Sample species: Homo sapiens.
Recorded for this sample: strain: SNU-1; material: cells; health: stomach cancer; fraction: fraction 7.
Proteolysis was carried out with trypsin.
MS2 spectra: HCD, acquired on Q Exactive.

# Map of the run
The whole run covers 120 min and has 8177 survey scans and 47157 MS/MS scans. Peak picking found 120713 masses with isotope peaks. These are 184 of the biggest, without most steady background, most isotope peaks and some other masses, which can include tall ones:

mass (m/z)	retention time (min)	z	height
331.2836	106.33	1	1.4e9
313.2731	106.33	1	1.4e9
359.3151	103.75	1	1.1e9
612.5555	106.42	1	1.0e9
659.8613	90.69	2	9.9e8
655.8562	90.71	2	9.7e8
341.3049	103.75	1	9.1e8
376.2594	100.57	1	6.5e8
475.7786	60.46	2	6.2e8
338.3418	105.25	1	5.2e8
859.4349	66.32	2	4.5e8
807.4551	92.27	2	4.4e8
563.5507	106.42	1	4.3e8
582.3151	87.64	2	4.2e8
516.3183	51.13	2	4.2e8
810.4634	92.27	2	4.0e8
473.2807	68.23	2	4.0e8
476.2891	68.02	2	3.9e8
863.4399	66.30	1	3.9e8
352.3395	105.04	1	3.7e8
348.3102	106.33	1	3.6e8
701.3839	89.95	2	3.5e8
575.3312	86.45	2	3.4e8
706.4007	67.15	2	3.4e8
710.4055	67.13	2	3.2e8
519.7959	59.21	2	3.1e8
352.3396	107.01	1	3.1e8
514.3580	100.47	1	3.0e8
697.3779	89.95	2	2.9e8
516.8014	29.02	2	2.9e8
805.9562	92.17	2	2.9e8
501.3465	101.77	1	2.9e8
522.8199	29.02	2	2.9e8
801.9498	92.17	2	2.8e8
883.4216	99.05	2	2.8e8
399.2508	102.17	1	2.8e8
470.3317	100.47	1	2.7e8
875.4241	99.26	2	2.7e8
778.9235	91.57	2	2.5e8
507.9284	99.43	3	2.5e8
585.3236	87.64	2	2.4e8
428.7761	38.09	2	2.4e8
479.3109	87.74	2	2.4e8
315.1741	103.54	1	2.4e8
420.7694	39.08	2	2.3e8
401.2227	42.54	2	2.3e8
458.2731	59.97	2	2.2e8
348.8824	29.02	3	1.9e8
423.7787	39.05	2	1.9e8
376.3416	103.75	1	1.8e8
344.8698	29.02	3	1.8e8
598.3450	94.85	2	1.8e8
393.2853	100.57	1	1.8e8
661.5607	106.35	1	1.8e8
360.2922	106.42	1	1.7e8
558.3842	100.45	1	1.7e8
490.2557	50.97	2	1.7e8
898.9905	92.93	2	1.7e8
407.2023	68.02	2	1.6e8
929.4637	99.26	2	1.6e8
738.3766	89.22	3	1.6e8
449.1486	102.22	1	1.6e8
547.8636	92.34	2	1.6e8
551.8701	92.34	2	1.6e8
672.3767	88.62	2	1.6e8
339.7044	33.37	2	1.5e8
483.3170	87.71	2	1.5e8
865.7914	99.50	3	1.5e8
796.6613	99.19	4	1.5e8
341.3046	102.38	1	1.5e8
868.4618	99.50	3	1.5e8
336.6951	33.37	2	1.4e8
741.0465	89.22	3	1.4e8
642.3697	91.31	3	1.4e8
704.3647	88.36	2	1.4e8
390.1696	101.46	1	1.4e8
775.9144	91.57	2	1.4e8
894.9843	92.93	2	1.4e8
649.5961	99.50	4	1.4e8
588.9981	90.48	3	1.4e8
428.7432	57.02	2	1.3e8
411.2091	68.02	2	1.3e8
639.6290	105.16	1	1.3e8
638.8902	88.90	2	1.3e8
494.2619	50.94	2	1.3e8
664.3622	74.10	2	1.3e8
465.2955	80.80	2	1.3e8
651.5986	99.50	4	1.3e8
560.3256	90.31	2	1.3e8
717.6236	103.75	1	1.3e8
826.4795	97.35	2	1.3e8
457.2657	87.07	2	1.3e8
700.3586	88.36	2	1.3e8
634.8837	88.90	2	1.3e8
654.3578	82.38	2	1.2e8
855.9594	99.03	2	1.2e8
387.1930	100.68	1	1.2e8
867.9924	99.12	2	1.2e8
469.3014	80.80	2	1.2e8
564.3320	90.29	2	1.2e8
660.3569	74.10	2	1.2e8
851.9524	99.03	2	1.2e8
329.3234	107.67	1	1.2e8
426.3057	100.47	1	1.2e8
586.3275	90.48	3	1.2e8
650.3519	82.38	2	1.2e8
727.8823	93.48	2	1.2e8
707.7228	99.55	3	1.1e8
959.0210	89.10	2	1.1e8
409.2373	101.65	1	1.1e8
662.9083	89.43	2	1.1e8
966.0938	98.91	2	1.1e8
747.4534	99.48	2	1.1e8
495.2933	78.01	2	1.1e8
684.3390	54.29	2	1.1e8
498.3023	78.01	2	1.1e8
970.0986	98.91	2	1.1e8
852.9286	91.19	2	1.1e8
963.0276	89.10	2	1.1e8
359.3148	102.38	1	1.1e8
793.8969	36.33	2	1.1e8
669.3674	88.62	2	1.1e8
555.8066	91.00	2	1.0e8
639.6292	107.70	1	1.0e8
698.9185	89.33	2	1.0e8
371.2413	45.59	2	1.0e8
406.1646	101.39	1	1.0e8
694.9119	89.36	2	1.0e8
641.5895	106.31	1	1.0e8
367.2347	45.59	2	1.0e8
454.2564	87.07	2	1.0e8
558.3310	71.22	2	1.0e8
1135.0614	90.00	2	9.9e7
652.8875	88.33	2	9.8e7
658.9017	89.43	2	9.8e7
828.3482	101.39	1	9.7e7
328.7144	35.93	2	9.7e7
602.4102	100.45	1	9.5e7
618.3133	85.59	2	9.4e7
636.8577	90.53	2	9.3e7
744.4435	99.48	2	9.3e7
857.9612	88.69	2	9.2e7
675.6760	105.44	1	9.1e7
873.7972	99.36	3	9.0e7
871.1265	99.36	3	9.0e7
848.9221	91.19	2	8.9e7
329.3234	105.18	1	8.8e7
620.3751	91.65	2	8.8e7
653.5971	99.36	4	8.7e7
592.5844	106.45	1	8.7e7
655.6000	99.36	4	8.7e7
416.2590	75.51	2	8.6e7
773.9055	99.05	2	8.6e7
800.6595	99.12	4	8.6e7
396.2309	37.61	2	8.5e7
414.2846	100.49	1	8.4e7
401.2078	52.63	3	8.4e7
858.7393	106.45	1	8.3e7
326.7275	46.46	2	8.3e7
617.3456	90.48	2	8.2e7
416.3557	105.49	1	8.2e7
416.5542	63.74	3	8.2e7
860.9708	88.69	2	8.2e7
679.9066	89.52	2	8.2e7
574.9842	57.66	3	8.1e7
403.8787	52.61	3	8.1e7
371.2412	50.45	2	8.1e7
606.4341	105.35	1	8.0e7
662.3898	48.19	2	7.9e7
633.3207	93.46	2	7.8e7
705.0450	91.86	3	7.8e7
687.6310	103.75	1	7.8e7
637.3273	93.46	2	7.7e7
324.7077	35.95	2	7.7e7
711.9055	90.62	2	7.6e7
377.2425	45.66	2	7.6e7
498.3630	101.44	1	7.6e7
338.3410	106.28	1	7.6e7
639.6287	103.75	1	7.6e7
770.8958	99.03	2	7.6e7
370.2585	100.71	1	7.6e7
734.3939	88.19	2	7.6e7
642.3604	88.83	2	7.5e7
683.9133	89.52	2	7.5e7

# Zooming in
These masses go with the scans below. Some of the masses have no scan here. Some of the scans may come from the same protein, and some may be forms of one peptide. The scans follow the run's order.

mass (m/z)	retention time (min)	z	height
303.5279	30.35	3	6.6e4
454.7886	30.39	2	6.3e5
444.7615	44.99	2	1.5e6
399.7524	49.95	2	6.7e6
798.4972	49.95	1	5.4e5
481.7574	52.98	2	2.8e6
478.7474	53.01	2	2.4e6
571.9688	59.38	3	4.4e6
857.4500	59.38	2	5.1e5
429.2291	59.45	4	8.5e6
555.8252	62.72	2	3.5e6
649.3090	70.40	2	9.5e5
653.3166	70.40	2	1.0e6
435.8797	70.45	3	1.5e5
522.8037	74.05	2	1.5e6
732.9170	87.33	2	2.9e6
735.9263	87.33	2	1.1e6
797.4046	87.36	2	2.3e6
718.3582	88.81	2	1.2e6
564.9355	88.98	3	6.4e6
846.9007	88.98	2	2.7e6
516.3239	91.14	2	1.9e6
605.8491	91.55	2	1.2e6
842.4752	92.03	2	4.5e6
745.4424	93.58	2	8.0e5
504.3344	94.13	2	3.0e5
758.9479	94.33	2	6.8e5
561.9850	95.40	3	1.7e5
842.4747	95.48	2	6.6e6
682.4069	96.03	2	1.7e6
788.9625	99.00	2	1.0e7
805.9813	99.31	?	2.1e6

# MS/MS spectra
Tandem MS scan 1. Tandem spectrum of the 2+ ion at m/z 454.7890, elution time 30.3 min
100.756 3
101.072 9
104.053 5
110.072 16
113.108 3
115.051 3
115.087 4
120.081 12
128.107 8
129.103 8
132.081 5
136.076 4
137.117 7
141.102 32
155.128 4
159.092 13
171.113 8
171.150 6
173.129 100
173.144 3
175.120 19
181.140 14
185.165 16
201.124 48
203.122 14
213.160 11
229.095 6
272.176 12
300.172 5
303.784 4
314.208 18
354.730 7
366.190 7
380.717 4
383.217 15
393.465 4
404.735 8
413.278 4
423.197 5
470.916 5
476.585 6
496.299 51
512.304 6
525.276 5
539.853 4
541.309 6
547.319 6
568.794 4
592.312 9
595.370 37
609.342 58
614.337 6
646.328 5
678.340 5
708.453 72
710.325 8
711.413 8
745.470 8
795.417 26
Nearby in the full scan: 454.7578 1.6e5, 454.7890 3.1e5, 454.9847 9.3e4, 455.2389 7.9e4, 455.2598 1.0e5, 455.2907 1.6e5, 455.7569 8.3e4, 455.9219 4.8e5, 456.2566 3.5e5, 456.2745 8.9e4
Peak labels: y1 +R 175.120, y3 +AH 383.217, y4 +I 496.299, y5 +V 595.370, y6 +L 708.453, y6²⁺ 354.730, b2 +TV 201.124, b3 +L 314.208, b4 +V 413.278, y3-NH3 366.190, a2 173.129, int VL-CO 185.165, int VL 213.160, Imm-H 110.072
Ranking:
1. TVLVIAHR, 0.98

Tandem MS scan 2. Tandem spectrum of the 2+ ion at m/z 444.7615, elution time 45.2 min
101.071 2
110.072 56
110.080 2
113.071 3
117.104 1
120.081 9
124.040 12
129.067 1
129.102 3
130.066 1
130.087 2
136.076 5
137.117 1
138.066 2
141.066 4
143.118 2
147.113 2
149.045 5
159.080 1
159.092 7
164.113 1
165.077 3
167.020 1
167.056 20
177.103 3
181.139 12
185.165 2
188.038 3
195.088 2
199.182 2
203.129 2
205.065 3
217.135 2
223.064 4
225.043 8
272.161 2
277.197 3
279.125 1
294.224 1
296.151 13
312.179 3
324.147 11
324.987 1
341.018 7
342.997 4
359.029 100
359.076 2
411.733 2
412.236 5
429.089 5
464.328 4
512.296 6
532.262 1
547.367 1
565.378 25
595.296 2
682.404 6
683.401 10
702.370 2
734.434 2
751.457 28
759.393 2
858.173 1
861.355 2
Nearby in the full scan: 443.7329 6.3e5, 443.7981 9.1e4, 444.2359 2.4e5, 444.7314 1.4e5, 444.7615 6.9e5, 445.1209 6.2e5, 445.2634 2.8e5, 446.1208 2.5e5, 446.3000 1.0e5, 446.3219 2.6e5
Peak labels: y1 +R[Label:13C(6)] 181.139, y2 +L 294.224, y4 +GI 464.328, y5 +T 565.378, y6 +W 751.457, b2 +HW 324.147, b5 +TGI 595.296, y1-NH3 164.113, y2-NH3 277.197, y5-H2O 547.367, y6-NH3 734.434, a2 296.151, int TGI 272.161, Imm-H 110.072, Imm-W 159.092
Ranking:
1. HWTGILR[Label:13C(6)], 0.99

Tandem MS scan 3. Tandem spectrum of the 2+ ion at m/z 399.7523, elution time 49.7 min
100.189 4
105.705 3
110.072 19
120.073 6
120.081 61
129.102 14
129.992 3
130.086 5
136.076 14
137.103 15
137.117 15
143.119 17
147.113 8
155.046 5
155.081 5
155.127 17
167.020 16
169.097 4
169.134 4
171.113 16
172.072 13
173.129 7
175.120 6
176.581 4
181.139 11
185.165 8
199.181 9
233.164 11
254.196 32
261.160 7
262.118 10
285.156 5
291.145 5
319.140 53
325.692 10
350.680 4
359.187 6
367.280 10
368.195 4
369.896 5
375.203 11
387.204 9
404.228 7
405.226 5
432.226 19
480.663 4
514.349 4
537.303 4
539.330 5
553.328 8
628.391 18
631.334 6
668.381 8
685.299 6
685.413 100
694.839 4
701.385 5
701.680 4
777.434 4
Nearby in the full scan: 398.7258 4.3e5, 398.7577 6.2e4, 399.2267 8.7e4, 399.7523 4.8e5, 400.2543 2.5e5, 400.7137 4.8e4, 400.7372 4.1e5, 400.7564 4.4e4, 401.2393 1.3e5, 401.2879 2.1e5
Peak labels: y1 +K[Label:13C(6)15N(2)] 155.127, y2 +V 254.196, y3 +I 367.280, y4 +F 514.349, y5 +N 628.391, y6 +G 685.413, b2 +IG 171.113, b3 +N 285.156, b4 +F 432.226, y1-H2O 137.117, y6-NH3 668.381, a2 143.119, a4 404.228, int GN 172.072, int FI-CO 233.164, int FI 261.160, int NF 262.118, int GNF 319.140, int NFI 375.203, Imm-F 120.081
Ranking:
1. IGNFIVK[Label:13C(6)15N(2)], 0.99

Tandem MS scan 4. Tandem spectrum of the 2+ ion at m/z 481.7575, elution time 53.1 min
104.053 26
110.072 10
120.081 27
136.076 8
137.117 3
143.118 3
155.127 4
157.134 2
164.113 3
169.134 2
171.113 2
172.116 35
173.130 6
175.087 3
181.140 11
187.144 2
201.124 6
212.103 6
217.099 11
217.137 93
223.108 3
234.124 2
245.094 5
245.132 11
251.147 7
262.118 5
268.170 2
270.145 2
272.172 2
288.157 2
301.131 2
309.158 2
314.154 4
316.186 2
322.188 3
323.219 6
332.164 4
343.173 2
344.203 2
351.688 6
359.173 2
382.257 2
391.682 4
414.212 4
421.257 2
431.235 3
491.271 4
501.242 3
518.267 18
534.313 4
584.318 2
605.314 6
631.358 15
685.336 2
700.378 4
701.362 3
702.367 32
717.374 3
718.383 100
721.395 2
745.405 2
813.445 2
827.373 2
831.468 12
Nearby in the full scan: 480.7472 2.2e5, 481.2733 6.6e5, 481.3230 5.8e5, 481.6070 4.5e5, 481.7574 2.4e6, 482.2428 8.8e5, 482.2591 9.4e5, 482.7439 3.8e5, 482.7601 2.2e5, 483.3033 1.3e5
Peak labels: y1 +R[Label:13C(6)] 181.140, y2 +S 268.170, y3 +Y 431.235, y4 +S 518.267, y5 +L 631.358, y6 +S 718.383, y7 +I 831.468, b2 +MI 245.132, b3 +S 332.164, y1-NH3 164.113, y2-NH3 251.147, y3-NH3 414.212, y4-NH3 501.242, y6-H2O 700.378, y6-NH3 701.362, b3-H2O 314.154, a2 217.137, int IS-CO 173.130, int IS 201.124, int SLS-H2O 270.145, int SLS 288.157, Imm-M 104.053, Imm-Y 136.076
Ranking:
1. MISLSYSR[Label:13C(6)], 0.99

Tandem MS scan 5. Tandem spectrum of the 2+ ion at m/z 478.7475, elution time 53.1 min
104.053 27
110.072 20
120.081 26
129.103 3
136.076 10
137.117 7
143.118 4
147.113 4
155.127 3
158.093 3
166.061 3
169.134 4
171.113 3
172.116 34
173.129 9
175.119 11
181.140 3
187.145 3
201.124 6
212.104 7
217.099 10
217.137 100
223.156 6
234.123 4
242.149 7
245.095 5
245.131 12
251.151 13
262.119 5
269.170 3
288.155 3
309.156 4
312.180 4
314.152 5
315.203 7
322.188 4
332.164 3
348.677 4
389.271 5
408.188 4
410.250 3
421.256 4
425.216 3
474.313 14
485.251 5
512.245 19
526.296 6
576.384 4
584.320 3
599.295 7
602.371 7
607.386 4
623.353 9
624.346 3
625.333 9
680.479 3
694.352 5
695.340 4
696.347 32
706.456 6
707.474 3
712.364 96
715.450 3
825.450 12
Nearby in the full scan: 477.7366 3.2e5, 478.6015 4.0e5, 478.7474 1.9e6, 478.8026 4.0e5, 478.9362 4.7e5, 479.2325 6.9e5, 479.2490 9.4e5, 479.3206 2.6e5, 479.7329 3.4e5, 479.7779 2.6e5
Against scan 4, this peptide measures about 6.02 Da lighter. The peaks in common include scan 4's b2 and b3. Moved by the same mass: that scan's y1 to 175.119, y3 to 425.216, y4 to 512.245, y5 to 625.333, y6 to 712.364.
Peak labels: y1 +R 175.119, y3 +YS 425.216, y4 +S 512.245, y5 +L 625.333, y6 +S 712.364, y7 +I 825.450, b2 +MI 245.131, b3 +S 332.164, b6 +LSY 695.340, y1-NH3 158.093, y3-NH3 408.188, y6-H2O 694.352, b3-H2O 314.152, a2 217.137, int IS-CO 173.129, int IS 201.124, int SLS 288.155, Imm-M 104.053, Imm-Y 136.076
Ranking:
1. MISLSYSR, 0.99

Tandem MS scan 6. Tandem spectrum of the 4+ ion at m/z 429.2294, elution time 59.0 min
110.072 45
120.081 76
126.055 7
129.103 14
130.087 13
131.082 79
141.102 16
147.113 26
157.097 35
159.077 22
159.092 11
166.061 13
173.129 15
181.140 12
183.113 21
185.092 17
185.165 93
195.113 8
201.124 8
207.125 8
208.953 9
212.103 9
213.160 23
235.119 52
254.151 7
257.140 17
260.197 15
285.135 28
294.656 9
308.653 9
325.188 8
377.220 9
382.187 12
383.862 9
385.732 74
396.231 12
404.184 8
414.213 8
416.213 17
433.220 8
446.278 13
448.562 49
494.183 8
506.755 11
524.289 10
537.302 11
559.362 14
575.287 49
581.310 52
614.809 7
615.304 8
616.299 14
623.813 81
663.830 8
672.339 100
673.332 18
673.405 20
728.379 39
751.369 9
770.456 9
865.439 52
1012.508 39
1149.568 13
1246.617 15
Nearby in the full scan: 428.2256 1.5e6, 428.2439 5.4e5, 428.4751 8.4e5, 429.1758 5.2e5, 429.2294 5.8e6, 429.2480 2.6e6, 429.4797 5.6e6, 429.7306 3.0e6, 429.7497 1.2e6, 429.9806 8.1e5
Peak labels: y1 +R[Label:13C(6)] 181.140, y3 +TN 396.231, y4 +Q 524.289, y5 +G 581.310, y6 +F 728.379, y7 +H 865.439, y7²⁺ 433.220, y8 +F 1012.508, y8²⁺ 506.755, y9 +H 1149.568, y9²⁺ 575.287, y9³⁺ 383.862, y10 +P 1246.617, y10²⁺ 623.813, y10³⁺ 416.213, y11²⁺ +P 672.339, y11³⁺ 448.562, y13²⁺ +SA 751.369, b2 +VL 213.160, y10-H2O²⁺ 614.809, y10-NH3²⁺ 615.304, y11-NH3²⁺ 663.830, a2 185.165, int SA-CO 131.082, int SA 159.077, int LS-CO 173.129, int LS-H2O 183.113, int PP 195.113, int LS 201.124, int PH-CO 207.125, int PH 235.119, int HF-CO 257.140, int HF 285.135, int PHF 382.187, int PPHFH 616.299, Imm-H 110.072, Imm-F 120.081
Ranking:
1. VLSAPPHFHFGQTNR[Label:13C(6)], 0.99

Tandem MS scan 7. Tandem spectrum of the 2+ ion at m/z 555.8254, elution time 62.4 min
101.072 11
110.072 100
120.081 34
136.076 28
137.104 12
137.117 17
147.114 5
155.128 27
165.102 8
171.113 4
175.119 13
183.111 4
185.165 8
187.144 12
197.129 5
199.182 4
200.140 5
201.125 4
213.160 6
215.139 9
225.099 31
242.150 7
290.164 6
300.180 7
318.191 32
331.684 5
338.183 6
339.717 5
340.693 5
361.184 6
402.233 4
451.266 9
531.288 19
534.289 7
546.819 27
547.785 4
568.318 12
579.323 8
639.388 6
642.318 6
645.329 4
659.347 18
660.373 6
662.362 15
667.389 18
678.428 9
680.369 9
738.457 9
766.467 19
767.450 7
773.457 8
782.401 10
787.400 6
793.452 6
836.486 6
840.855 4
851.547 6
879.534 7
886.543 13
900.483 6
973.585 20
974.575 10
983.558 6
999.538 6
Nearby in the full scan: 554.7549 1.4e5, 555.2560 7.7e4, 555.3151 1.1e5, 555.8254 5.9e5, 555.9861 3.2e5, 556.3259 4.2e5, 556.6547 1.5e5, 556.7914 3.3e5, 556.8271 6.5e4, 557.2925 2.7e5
Peak labels: y1 +K[Label:13C(6)15N(2)] 155.128, y2 +Y 318.191, y5 +QTL 660.373, y6 +L 773.457, y7 +L 886.543, y8 +S 973.585, b2 +HS 225.099, b3 +L 338.183, b4 +L 451.266, b5 +Q 579.323, b5²⁺ 290.164, b6 +T 680.369, b6²⁺ 340.693, b7 +L 793.452, y1-H2O 137.117, y2-H2O 300.180, b6-H2O 662.362, b6-H2O²⁺ 331.684, p-H2O²⁺ 546.819, int SL-H2O 183.111, int TL-CO 187.144, int TL-H2O 197.129, int SL 201.125, int TL 215.139, int LQ 242.150, Imm-Q 101.072, Imm-H 110.072, Imm-Y 136.076
Ranking:
1. HSLLQTLYK[Label:13C(6)15N(2)], 0.99

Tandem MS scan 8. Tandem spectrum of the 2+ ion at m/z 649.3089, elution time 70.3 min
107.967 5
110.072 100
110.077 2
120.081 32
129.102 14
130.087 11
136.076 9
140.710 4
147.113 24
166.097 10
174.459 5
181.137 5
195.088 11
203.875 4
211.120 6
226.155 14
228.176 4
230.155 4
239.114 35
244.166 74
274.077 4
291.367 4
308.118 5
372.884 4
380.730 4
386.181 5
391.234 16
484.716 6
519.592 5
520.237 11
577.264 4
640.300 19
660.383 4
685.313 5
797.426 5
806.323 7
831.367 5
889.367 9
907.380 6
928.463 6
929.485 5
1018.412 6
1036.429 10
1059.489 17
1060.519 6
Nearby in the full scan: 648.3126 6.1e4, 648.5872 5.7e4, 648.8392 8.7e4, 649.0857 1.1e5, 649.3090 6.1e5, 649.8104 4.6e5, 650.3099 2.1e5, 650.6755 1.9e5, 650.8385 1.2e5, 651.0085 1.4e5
Peak labels: y1 +K 147.113, y2 +P 244.166, y3 +F 391.234, y7 797.426, y8 +M 928.463, b2 +HT 239.114, b8 907.380, y1-H2O 129.102, y1-NH3 130.087, y2-H2O 226.155, b8-H2O 889.367, b9-H2O 1036.429, a2 211.120, p-H2O²⁺ 640.300, Imm-H 110.072, Imm-F 120.081
Ranking:
1. HTMMFSATFPK, 0.99

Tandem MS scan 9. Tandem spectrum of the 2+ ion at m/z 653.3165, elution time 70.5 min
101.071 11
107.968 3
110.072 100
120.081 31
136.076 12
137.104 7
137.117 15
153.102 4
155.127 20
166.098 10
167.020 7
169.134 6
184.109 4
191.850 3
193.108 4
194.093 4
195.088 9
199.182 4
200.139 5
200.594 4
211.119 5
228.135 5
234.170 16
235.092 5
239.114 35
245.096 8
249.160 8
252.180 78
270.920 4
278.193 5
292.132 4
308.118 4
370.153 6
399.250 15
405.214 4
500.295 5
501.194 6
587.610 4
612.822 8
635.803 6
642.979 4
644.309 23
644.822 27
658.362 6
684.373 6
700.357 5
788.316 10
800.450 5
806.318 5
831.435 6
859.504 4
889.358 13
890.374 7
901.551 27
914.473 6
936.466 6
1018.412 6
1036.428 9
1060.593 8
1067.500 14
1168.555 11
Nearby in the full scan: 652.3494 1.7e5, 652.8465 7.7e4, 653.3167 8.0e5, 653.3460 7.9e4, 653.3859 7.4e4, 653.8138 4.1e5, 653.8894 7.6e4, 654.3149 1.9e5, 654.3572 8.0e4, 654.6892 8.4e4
Relative to scan 8, this peptide measures about 8.02 Da heavier. The peaks in common include scan 8's b2. Moved by the same mass: scan 8's y1 to 155.127, y2 to 252.180, y3 to 399.250, y8 to 936.466.
Peak labels: y1 +K[Label:13C(6)15N(2)] 155.127, y2 +P 252.180, y3 +F 399.250, y4 +T 500.295, y6 +SA 658.362, y8 +MF 936.466, y9 +M 1067.500, y10 +T 1168.555, b2 +HT 239.114, b3 +M 370.153, b4 +M 501.194, b7 +FSA 806.318, y1-H2O 137.117, y2-H2O 234.170, b7-H2O 788.316, b8-H2O 889.358, b9-H2O 1036.428, a2 211.119, p-H2O²⁺ 644.309, Imm-H 110.072, Imm-F 120.081
Ranking:
1. HTMMFSATFPK[Label:13C(6)15N(2)], 0.99

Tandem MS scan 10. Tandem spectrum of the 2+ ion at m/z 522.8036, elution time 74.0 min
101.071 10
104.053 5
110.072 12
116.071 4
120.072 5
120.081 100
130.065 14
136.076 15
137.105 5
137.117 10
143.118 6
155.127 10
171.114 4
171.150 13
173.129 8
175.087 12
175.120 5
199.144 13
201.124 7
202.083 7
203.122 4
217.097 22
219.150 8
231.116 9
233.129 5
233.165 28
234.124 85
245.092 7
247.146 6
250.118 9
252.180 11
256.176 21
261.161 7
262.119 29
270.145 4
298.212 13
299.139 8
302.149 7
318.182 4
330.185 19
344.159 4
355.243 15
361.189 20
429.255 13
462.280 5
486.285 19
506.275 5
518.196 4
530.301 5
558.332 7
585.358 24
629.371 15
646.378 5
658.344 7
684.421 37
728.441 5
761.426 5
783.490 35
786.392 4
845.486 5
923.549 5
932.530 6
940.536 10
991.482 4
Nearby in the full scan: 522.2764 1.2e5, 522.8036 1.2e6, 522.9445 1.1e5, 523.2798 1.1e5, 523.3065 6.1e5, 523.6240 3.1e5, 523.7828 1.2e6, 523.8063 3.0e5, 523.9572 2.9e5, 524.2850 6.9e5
Peak labels: y1 +K[Label:13C(6)15N(2)] 155.127, y2 +T 256.176, y3 +V 355.243, y4 +M 486.285, y5 +V 585.358, y6 +V 684.421, y7 +V 783.490, b2 +NF 262.119, b3 +V 361.189, y1-H2O 137.117, b2-NH3 245.092, b3-NH3 344.159, a2 234.124, int VV-CO 171.150, int VT-CO 173.129, int VV 199.144, int VT 201.124, int VM-CO 203.122, int FV-CO 219.150, int VM 231.116, int FV 247.146, int VVV 298.212, int VVM 330.185, int VVVM 429.255, Imm-M 104.053, Imm-F 120.081
Ranking:
1. NFVVVMVTK[Label:13C(6)15N(2)], 0.99

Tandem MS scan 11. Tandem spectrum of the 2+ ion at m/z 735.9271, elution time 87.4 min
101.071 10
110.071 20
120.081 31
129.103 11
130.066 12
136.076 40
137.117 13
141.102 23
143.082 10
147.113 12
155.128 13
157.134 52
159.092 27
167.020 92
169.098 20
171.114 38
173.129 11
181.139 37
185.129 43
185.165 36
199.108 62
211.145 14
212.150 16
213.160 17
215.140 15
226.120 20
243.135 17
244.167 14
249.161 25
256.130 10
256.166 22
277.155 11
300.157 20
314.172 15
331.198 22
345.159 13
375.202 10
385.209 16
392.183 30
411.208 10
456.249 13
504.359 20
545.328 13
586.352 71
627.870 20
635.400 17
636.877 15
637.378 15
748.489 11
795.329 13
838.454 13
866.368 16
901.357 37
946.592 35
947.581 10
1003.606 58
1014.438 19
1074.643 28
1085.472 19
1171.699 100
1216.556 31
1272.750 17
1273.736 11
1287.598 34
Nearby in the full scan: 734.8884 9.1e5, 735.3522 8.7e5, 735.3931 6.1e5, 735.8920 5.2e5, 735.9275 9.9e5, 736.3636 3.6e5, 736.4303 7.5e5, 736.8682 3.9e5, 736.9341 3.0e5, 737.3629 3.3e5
Peak labels: y1 +R[Label:13C(6)] 181.139, y4 +PLI 504.359, y5 +M 635.400, y6 +I 748.489, y8 +PT 946.592, y9 +G 1003.606, y10 +A 1074.643, y11 +P 1171.699, y11²⁺ 586.352, y12 +T 1272.750, y12²⁺ 636.877, b2 +TP 199.108, b3 +T 300.157, y12-H2O²⁺ 627.870, a2 171.114, int PAG 226.120, int GPT 256.130, y12²⁺+i 637.378
Ranking:
1. TPTPAGPTIMPLIR[Label:13C(6)], 0.99

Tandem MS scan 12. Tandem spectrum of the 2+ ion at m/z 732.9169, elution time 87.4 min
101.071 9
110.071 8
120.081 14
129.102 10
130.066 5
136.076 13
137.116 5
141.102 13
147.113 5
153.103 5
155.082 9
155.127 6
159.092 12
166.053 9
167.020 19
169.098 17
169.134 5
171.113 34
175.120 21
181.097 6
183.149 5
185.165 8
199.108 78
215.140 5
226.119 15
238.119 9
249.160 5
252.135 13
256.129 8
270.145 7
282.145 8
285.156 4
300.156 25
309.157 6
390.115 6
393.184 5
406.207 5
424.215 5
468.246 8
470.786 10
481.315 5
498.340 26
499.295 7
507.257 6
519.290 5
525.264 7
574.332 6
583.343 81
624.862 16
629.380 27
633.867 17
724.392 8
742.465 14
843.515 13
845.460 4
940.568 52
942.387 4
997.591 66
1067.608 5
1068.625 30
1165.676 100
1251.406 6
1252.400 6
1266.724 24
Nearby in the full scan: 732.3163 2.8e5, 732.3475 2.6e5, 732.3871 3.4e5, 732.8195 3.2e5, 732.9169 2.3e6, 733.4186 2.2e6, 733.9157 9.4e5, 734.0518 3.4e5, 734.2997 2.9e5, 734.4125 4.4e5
Against scan 11, the neutral mass is about 6.02 Da lighter. Recurring here: that scan's b2 and b3. Shifted by that mass: scan 11's y1 to 175.120, y4 to 498.340, y5 to 629.380, y6 to 742.465, y8 to 940.568.
Peak labels: y1 +R 175.120, y4 +PLI 498.340, y5 +M 629.380, y6 +I 742.465, y7 +T 843.515, y8 +P 940.568, y8²⁺ 470.786, y9 +G 997.591, y9²⁺ 499.295, y10 +A 1068.625, y11 +P 1165.676, y11²⁺ 583.343, y12 +T 1266.724, y12²⁺ 633.867, b2 +TP 199.108, b3 +T 300.156, b5 +PA 468.246, b6 +G 525.264, y4-NH3 481.315, y11-H2O²⁺ 574.332, y12-H2O²⁺ 624.862, b2-H2O 181.097, b3-H2O 282.145, b6-H2O 507.257, a2 171.113, int PA-CO 141.102, int GP 155.082, int PA 169.098, int TI 215.140, int PAG 226.119, int GPT-H2O 238.119, int TPA-H2O 252.135, int GPT 256.129, int TPA 270.145
Ranking:
1. TPTPAGPTIMPLIR, 0.99

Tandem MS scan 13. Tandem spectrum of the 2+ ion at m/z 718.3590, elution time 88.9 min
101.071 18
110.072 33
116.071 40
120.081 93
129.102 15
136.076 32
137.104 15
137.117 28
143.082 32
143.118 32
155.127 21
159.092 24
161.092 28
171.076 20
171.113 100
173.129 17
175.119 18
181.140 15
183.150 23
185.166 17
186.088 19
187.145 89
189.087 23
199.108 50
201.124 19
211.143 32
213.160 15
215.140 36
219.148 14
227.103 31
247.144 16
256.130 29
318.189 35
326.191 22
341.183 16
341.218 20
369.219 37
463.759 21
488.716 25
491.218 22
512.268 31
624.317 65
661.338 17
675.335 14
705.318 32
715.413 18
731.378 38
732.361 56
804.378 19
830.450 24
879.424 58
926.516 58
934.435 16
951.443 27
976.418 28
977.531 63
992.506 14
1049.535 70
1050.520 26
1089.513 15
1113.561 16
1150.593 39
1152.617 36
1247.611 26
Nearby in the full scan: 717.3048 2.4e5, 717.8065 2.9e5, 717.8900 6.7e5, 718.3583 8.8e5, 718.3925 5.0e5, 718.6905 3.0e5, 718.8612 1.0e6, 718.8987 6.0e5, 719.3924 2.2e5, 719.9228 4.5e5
Peak labels: y1 +K[Label:13C(6)15N(2)] 155.127, y3 +GN 326.191, y4 +W 512.268, y5 +Y 675.335, y6 +G 732.361, y7 +F 879.424, y8 +L 992.506, y9 +G 1049.535, y10 +T 1150.593, y11 +P 1247.611, y11²⁺ 624.317, b2 +ST 189.087, y1-H2O 137.117, b2-H2O 171.076, a2 161.092, int PTG 256.130, Imm-F 120.081, Imm-Y 136.076, Imm-W 159.092
Ranking:
1. STPTGLFGYWGNK[Label:13C(6)15N(2)], 0.99

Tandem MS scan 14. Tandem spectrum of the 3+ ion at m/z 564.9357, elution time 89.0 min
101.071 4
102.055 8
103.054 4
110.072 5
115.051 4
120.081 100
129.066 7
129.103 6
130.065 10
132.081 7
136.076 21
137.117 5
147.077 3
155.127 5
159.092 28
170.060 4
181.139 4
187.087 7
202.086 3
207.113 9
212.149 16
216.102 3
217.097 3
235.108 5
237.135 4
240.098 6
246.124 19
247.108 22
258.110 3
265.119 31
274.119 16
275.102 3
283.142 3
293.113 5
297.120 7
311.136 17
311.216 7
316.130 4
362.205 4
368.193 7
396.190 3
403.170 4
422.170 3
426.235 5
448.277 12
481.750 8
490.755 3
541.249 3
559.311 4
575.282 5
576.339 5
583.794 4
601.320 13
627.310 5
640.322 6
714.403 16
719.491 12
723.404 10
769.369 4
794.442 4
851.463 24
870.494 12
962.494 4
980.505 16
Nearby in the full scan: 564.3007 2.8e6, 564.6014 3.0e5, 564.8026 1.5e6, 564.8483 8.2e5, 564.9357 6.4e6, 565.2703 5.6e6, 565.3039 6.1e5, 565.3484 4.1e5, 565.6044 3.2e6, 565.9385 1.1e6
Peak labels: y1 +K[Label:13C(6)15N(2)] 155.127, y2 +G 212.149, y3 +V 311.216, y4 +H 448.277, y5 +Q 576.339, y6 +F 723.404, y6²⁺ 362.205, y7 +A 794.442, y8 +G 851.463, y8²⁺ 426.235, y9 +E 980.505, y9²⁺ 490.755, y10²⁺ +W 583.794, y11²⁺ +S 627.310, b2 +EY 293.113, y1-H2O 137.117, y5-NH3 559.311, y9-H2O 962.494, y9-H2O²⁺ 481.750, y10-NH3²⁺ 575.282, b2-H2O 275.102, b3-H2O 422.170, a1 102.055, a2 265.119, int GA 129.066, int FS-CO 207.113, int FS-H2O 217.097, int FS 235.108, int HV 237.135, int EGA-H2O 240.098, int SW-CO 246.124, int EGA 258.110, int SW 274.119, int WE 316.130, Imm-Q 101.071, Imm-H 110.072, Imm-F 120.081, Imm-Y 136.076, Imm-W 159.092
Ranking:
1. EYFSWEGAFQHVGK[Label:13C(6)15N(2)], 0.99

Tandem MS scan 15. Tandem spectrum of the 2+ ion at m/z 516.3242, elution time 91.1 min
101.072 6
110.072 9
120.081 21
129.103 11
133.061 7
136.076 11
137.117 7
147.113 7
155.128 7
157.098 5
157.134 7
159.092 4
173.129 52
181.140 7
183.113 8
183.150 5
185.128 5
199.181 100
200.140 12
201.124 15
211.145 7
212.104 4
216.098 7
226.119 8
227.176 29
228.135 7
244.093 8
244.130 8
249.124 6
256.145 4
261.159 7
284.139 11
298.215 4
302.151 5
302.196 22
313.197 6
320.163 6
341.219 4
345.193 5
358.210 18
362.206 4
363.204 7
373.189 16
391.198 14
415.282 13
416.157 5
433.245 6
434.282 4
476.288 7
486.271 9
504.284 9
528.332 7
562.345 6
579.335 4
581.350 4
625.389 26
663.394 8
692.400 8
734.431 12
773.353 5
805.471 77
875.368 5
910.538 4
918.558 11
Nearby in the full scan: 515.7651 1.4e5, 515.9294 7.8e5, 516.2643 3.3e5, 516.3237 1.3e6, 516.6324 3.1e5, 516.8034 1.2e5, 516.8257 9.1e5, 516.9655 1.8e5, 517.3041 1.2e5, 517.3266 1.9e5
Peak labels: y1 +K[Label:13C(6)15N(2)] 155.128, y2 +F 302.196, y3 +L 415.282, y4 +F 562.345, y5 +T 663.394, y6 +A 734.431, y7 +A 805.471, y8 +I 918.558, b2 +II 227.176, b3 +A 298.215, y1-H2O 137.117, a2 199.181, int IA-CO 157.134, int IA 185.128, int AAT-H2O 226.119, int AAT 244.130, int TF 249.124, int FL 261.159, int ATF-H2O 302.151, int ATF 320.163, int TFL 362.206, int AATF 391.198, int ATFL 433.245, Imm-F 120.081
Ranking:
1. IIAATFLFK[Label:13C(6)15N(2)], 0.99

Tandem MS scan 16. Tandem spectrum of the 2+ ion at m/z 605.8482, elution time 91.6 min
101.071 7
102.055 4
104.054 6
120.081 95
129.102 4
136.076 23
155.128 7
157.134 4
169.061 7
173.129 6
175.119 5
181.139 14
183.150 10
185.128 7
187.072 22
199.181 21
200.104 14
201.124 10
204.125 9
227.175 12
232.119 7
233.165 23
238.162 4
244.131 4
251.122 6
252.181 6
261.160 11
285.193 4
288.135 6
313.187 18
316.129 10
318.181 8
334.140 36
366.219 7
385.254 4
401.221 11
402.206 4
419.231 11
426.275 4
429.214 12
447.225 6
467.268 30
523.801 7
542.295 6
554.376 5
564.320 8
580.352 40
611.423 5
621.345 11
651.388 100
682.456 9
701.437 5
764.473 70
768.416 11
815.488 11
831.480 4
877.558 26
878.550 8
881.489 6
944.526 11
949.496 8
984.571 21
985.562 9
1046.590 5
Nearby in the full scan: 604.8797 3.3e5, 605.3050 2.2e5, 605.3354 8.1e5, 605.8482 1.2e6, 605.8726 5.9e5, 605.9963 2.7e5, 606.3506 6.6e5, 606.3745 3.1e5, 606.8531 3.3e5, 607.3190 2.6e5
Peak labels: y1 +R[Label:13C(6)] 181.139, y2 +G 238.162, y3 +Q 366.219, y4 +T 467.268, y5 +L 580.352, y6 +A 651.388, y7 +L 764.473, y8 +L 877.558, b2 +EG 187.072, b3 +F 334.140, b4 +L 447.225, b2-H2O 169.061, b3-H2O 316.129, b4-H2O 429.214, b5-H2O 542.295, a1 102.055, a4 419.231, int LA-CO 157.134, int LA 185.128, int LL-CO 199.181, int LL 227.175, int FL-CO 233.165, int FL 261.160, int GFL 318.181, Imm-Q 101.071, Imm-F 120.081
Ranking:
1. EGFLLALTQGR[Label:13C(6)], 0.99

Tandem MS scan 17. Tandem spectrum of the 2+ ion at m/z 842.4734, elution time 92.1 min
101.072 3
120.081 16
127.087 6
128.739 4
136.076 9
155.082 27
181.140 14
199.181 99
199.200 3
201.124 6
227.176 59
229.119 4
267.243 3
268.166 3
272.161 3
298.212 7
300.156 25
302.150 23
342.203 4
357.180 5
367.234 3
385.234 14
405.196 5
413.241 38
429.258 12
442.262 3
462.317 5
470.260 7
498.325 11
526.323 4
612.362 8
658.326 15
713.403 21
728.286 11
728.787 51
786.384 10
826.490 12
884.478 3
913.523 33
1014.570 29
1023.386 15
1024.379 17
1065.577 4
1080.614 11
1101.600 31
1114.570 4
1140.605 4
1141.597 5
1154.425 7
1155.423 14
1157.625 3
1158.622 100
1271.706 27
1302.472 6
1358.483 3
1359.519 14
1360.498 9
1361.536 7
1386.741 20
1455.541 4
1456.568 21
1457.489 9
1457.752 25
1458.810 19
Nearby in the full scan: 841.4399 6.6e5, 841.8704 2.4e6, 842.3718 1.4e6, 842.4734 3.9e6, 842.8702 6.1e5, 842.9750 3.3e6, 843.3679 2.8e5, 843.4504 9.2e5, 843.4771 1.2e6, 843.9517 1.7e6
Peak labels: y1 +R[Label:13C(6)] 181.140, y3 +GF 385.234, y5 +NL 612.362, y6 +T 713.403, y7 +I 826.490, y8 +S 913.523, y9 +T 1014.570, y10 +S 1101.600, y11 +G 1158.622, y12 +L 1271.706, y13 +D 1386.741, b2 +LI 227.176, b3 +A 298.212, b4 +D 413.241, b5 +L 526.323, y11-H2O 1140.605, y11-NH3 1141.597, a2 199.181, int SI 201.124, int DL 229.119, int IAD 300.156, int ADLG 357.180, Imm-F 120.081
Ranking:
1. LIADLGSTSITNLGFR[Label:13C(6)], 0.99

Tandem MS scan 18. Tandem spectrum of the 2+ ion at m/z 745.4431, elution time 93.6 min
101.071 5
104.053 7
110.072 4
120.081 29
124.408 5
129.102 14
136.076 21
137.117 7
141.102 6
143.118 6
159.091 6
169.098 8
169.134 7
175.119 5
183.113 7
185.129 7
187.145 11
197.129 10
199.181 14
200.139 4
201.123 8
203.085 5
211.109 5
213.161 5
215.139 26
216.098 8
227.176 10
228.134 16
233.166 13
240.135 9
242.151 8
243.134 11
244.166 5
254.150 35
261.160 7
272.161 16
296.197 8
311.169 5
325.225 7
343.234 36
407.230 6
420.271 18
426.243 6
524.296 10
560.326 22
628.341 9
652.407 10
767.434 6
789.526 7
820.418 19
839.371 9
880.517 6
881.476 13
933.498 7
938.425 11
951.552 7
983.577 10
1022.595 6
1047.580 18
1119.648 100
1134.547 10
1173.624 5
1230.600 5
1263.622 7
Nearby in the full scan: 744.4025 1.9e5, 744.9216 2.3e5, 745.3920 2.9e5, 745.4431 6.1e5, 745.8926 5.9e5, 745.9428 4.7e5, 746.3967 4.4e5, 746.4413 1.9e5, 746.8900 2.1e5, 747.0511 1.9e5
Peak labels: y4 426.243, y6 +LI 652.407, y7 +D 767.434, y8 +L 880.517, y10 +AA 1022.595, y11 +P 1119.648, y11²⁺ 560.326, b2 +LT 215.139, b3 +G 272.161, b10 951.552, b2-H2O 197.129, b3-H2O 254.150, a2 187.145, a3 244.166, int PAA 240.135
Ranking:
1. LTGVPAALDLITSGR[Label:13C(6)], 0.90

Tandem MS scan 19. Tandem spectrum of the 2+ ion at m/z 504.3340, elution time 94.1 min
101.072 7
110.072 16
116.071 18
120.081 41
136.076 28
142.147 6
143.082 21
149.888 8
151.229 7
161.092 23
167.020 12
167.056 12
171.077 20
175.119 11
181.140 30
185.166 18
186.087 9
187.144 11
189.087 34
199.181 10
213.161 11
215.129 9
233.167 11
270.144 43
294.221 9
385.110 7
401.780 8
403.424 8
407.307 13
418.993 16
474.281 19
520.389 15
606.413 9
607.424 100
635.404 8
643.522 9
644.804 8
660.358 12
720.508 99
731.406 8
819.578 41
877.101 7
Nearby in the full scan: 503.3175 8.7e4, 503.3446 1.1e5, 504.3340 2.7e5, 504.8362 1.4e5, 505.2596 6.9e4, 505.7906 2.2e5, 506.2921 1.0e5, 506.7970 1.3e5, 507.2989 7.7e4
Peak labels: y1 +R[Label:13C(6)] 181.140, y2 +L 294.221, y3 +L 407.307, y4 +L 520.389, y5 +S 607.424, y6 +L 720.508, y7 +V 819.578, b2 +ST 189.087, y7-NH3²⁺ 401.780, b2-H2O 171.077, b3-H2O 270.144, a2 161.092, int VL-CO 185.166, int VL 213.161
Ranking:
1. STVLSLLLR[Label:13C(6)], 0.99

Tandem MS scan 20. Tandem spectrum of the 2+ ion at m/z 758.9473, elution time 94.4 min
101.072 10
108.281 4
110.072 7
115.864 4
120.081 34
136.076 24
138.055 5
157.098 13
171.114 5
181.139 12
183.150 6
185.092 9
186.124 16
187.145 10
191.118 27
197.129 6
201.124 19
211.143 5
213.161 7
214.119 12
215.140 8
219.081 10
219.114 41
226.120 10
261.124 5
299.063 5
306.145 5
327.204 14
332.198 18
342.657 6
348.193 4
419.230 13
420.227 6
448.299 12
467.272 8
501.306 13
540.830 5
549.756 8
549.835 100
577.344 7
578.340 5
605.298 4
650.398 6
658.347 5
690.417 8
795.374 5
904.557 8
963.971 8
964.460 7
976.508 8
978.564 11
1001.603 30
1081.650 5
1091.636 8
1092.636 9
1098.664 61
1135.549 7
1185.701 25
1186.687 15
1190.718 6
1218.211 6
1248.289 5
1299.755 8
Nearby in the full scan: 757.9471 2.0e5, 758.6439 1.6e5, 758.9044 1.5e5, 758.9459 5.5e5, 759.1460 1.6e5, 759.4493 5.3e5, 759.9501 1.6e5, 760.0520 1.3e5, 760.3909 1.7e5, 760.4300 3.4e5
Peak labels: y1 +R[Label:13C(6)] 181.139, y4 +GPL 448.299, y5 +E 577.344, y8 +TLL 904.557, y9 +P 1001.603, y9²⁺ 501.306, y10 +P 1098.664, y10²⁺ 549.835, y11 +S 1185.701, b2 +AF 219.114, b3 +L 332.198, b4 +S 419.230, y10-NH3 1081.650, y10-H2O²⁺ 540.830, a2 191.118, int SP-CO 157.098, int PL-CO 183.150, int SP 185.092, int TL-CO 187.145, int TL-H2O 197.129, int LS 201.124, int PL 211.143, int TL 215.140, int FLS 348.193, Imm-F 120.081
Ranking:
1. AFLSPPTLLEGPLR[Label:13C(6)], 0.99

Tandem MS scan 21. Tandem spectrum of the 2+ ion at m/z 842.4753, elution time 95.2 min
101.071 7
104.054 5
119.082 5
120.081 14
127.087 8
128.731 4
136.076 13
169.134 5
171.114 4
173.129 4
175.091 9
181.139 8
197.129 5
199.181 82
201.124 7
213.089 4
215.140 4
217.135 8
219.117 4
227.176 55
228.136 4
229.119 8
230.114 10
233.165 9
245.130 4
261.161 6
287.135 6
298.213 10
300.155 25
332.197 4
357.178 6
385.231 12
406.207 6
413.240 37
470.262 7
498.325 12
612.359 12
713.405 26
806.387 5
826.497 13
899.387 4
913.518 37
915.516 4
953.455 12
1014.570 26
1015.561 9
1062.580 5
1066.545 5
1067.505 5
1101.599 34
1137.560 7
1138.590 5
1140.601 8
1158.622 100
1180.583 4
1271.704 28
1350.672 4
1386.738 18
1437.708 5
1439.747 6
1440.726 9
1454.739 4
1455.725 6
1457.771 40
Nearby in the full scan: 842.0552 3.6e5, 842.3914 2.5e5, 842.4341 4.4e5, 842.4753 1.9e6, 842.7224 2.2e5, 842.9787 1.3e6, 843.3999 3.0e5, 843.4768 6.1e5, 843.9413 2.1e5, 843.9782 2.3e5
The same precursor as scan 17, but 3 min later. Shared peaks include that scan's y6, y7, y8, y9, y10, y11, y12 and y13.
Peak labels: y1 +R[Label:13C(6)] 181.139, y3 +GF 385.231, y5 +NL 612.359, y6 +T 713.405, y7 +I 826.497, y8 +S 913.518, y9 +T 1014.570, y10 +S 1101.599, y11 +G 1158.622, y12 +L 1271.704, y13 +D 1386.738, y14 +A 1457.771, b2 +LI 227.176, b3 +A 298.213, b4 +D 413.240, y11-H2O 1140.601, y14-H2O 1439.747, a2 199.181, int LG 171.114, int SI-CO 173.129, int IT-H2O 197.129, int SI 201.124, int IT 215.140, int NL 228.136, int DL 229.119, int IAD 300.155, int ADLG 357.178, Imm-F 120.081
Ranking:
1. LIADLGSTSITNLGFR[Label:13C(6)], 0.99

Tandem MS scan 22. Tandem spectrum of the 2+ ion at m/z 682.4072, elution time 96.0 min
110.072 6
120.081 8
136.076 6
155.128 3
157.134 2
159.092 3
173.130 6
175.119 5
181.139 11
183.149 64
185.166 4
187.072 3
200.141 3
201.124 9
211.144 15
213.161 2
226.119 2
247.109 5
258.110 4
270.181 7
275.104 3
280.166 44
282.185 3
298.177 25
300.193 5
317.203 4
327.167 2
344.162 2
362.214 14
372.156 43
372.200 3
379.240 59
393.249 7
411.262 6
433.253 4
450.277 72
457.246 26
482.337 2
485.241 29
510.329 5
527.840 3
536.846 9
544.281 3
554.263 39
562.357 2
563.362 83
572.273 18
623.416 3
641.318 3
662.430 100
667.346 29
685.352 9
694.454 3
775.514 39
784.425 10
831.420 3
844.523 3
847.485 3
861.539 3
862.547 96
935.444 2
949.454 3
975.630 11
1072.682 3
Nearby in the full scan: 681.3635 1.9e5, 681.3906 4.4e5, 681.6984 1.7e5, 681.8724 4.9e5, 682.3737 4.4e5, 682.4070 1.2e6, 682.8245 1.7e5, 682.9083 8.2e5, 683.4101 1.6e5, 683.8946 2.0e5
Peak labels: y1 +R[Label:13C(6)] 181.139, y2 +T 282.185, y3 +P 379.240, y4 +A 450.277, y5 +L 563.362, y6 +V 662.430, y7 +L 775.514, y8 +S 862.547, y9 +I 975.630, y10 +P 1072.682, y10²⁺ 536.846, y3-NH3 362.214, y4-NH3 433.253, y10-H2O²⁺ 527.840, b2-NH3 275.104, b3-NH3 372.156, b4-NH3 485.241, b5-NH3 572.273, b6-NH3 685.352, b7-NH3 784.425, int IS-CO 173.130, int PI-CO 183.149, int LV-CO 185.166, int IS 201.124, int PI 211.144, int LV 213.161, int PIS-H2O 280.166, int PIS 298.177, int SLV 300.193, int PISL 411.262, int PISLV 510.329, int PISLVL 623.416, Imm-Y 136.076
Ranking:
1. QYPISLVLAPTR[Label:13C(6)], 0.99

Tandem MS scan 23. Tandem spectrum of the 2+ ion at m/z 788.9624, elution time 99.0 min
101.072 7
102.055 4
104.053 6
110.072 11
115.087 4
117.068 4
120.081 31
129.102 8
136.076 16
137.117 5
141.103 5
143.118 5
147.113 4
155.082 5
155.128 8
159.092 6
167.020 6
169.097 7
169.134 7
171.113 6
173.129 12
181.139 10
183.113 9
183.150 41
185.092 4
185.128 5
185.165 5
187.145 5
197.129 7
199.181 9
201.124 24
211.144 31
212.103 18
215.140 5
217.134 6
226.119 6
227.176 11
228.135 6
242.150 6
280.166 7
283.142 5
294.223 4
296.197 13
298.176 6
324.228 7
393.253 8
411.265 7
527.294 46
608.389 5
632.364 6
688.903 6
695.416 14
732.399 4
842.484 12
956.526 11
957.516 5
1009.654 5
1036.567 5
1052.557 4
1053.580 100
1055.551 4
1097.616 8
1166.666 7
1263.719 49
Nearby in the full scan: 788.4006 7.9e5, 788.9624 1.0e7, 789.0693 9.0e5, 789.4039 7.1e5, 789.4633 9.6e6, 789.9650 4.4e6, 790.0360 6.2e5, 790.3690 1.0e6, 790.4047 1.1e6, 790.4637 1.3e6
Peak labels: y1 +R[Label:13C(6)] 181.139, y2 +L 294.223, y5 +SLN 608.389, y6 +S 695.416, y7 +F 842.484, y8 +N 956.526, y9 +P 1053.580, y9²⁺ 527.294, y10 +L 1166.666, y11 +P 1263.719, y11²⁺ 632.364, y12²⁺ +L 688.903, b2 +IS 201.124, b4 +LP 411.265, b2-H2O 183.113, b3-H2O 296.197, b4-H2O 393.253, a2 173.129, int LP-CO 183.150, int LP 211.144, int PN 212.103, int LN 228.135, int SLP-H2O 280.166, int SLP 298.176, int LPL 324.228, Imm-F 120.081
Ranking:
1. ISLPLPNFSSLNLR[Label:13C(6)], 0.99

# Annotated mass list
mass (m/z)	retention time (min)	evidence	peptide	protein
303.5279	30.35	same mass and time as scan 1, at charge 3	TVLVIAHR	ABCB10 (or a close relative)
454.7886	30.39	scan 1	TVLVIAHR	ABCB10 (or a close relative)
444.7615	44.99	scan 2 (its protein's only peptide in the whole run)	HWTGILR[Label:13C(6)]	PLSCR1 (rests on one peptide)
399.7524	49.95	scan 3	IGNFIVK[Label:13C(6)15N(2)]	SORD
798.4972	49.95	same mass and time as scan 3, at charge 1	IGNFIVK[Label:13C(6)15N(2)]	SORD
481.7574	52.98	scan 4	MISLSYSR[Label:13C(6)]	PSMD3
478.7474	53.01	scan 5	MISLSYSR	PSMD3
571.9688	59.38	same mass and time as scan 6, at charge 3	VLSAPPHFHFGQTNR[Label:13C(6)]	EEF1G
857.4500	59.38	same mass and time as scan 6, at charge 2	VLSAPPHFHFGQTNR[Label:13C(6)]	EEF1G
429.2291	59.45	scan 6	VLSAPPHFHFGQTNR[Label:13C(6)]	EEF1G
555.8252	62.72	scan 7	HSLLQTLYK[Label:13C(6)15N(2)]	RANGAP1
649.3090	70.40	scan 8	HTMMFSATFPK	DDX3X (or a close relative)
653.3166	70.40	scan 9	HTMMFSATFPK[Label:13C(6)15N(2)]	DDX3X (or a close relative)
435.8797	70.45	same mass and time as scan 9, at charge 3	HTMMFSATFPK[Label:13C(6)15N(2)]	DDX3X (or a close relative)
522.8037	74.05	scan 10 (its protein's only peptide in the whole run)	NFVVVMVTK[Label:13C(6)15N(2)]	RAD23A (or a close relative) (rests on one peptide)
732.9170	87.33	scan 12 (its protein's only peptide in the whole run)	TPTPAGPTIMPLIR	QKI (rests on one peptide)
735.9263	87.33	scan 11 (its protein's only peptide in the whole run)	TPTPAGPTIMPLIR[Label:13C(6)]	QKI (rests on one peptide)
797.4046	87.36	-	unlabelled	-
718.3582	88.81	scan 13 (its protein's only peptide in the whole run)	STPTGLFGYWGNK[Label:13C(6)15N(2)]	INPP5K (rests on one peptide)
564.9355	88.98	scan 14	EYFSWEGAFQHVGK[Label:13C(6)15N(2)]	EEF1G
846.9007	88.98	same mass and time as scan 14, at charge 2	EYFSWEGAFQHVGK[Label:13C(6)15N(2)]	EEF1G
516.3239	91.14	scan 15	IIAATFLFK[Label:13C(6)15N(2)]	IDI1
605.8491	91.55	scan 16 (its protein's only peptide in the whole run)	EGFLLALTQGR[Label:13C(6)]	NAGK (rests on one peptide)
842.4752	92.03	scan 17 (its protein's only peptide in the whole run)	LIADLGSTSITNLGFR[Label:13C(6)]	FAM3C (rests on one peptide)
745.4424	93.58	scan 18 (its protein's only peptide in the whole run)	LTGVPAALDLITSGR[Label:13C(6)]	EHHADH (rests on one peptide)
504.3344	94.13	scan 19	STVLSLLLR[Label:13C(6)]	ABCB10
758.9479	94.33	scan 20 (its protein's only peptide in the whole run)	AFLSPPTLLEGPLR[Label:13C(6)]	MIA2 (rests on one peptide)
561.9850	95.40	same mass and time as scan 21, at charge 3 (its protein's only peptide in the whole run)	LIADLGSTSITNLGFR[Label:13C(6)]	FAM3C (rests on one peptide)
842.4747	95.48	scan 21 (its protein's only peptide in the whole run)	LIADLGSTSITNLGFR[Label:13C(6)]	FAM3C (rests on one peptide)
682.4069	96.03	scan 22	QYPISLVLAPTR[Label:13C(6)]	DDX3X (or a close relative)
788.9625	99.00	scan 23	ISLPLPNFSSLNLR[Label:13C(6)]	VIM
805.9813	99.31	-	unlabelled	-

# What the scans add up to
- Scans 1 and 19: 2 peptides of ATP-binding cassette sub-family B member 10, mitochondrial (ABCB10, Q9NRK6). These scans cover residues 534-542 and 684-691 of its 738 residues. 1 of the peptides could also come from a close relative.
- Scans 6 and 14: 2 peptides of Elongation factor 1-gamma (EEF1G, P26641). These scans cover residues 31-45 and 415-428 of its 437 residues.
- Scans 8, 9 and 22: 2 peptides of ATP-dependent RNA helicase DDX3X (DDX3X, O00571). These scans cover residues 265-276 and 377-387 of its 662 residues. Each could also come from a close relative.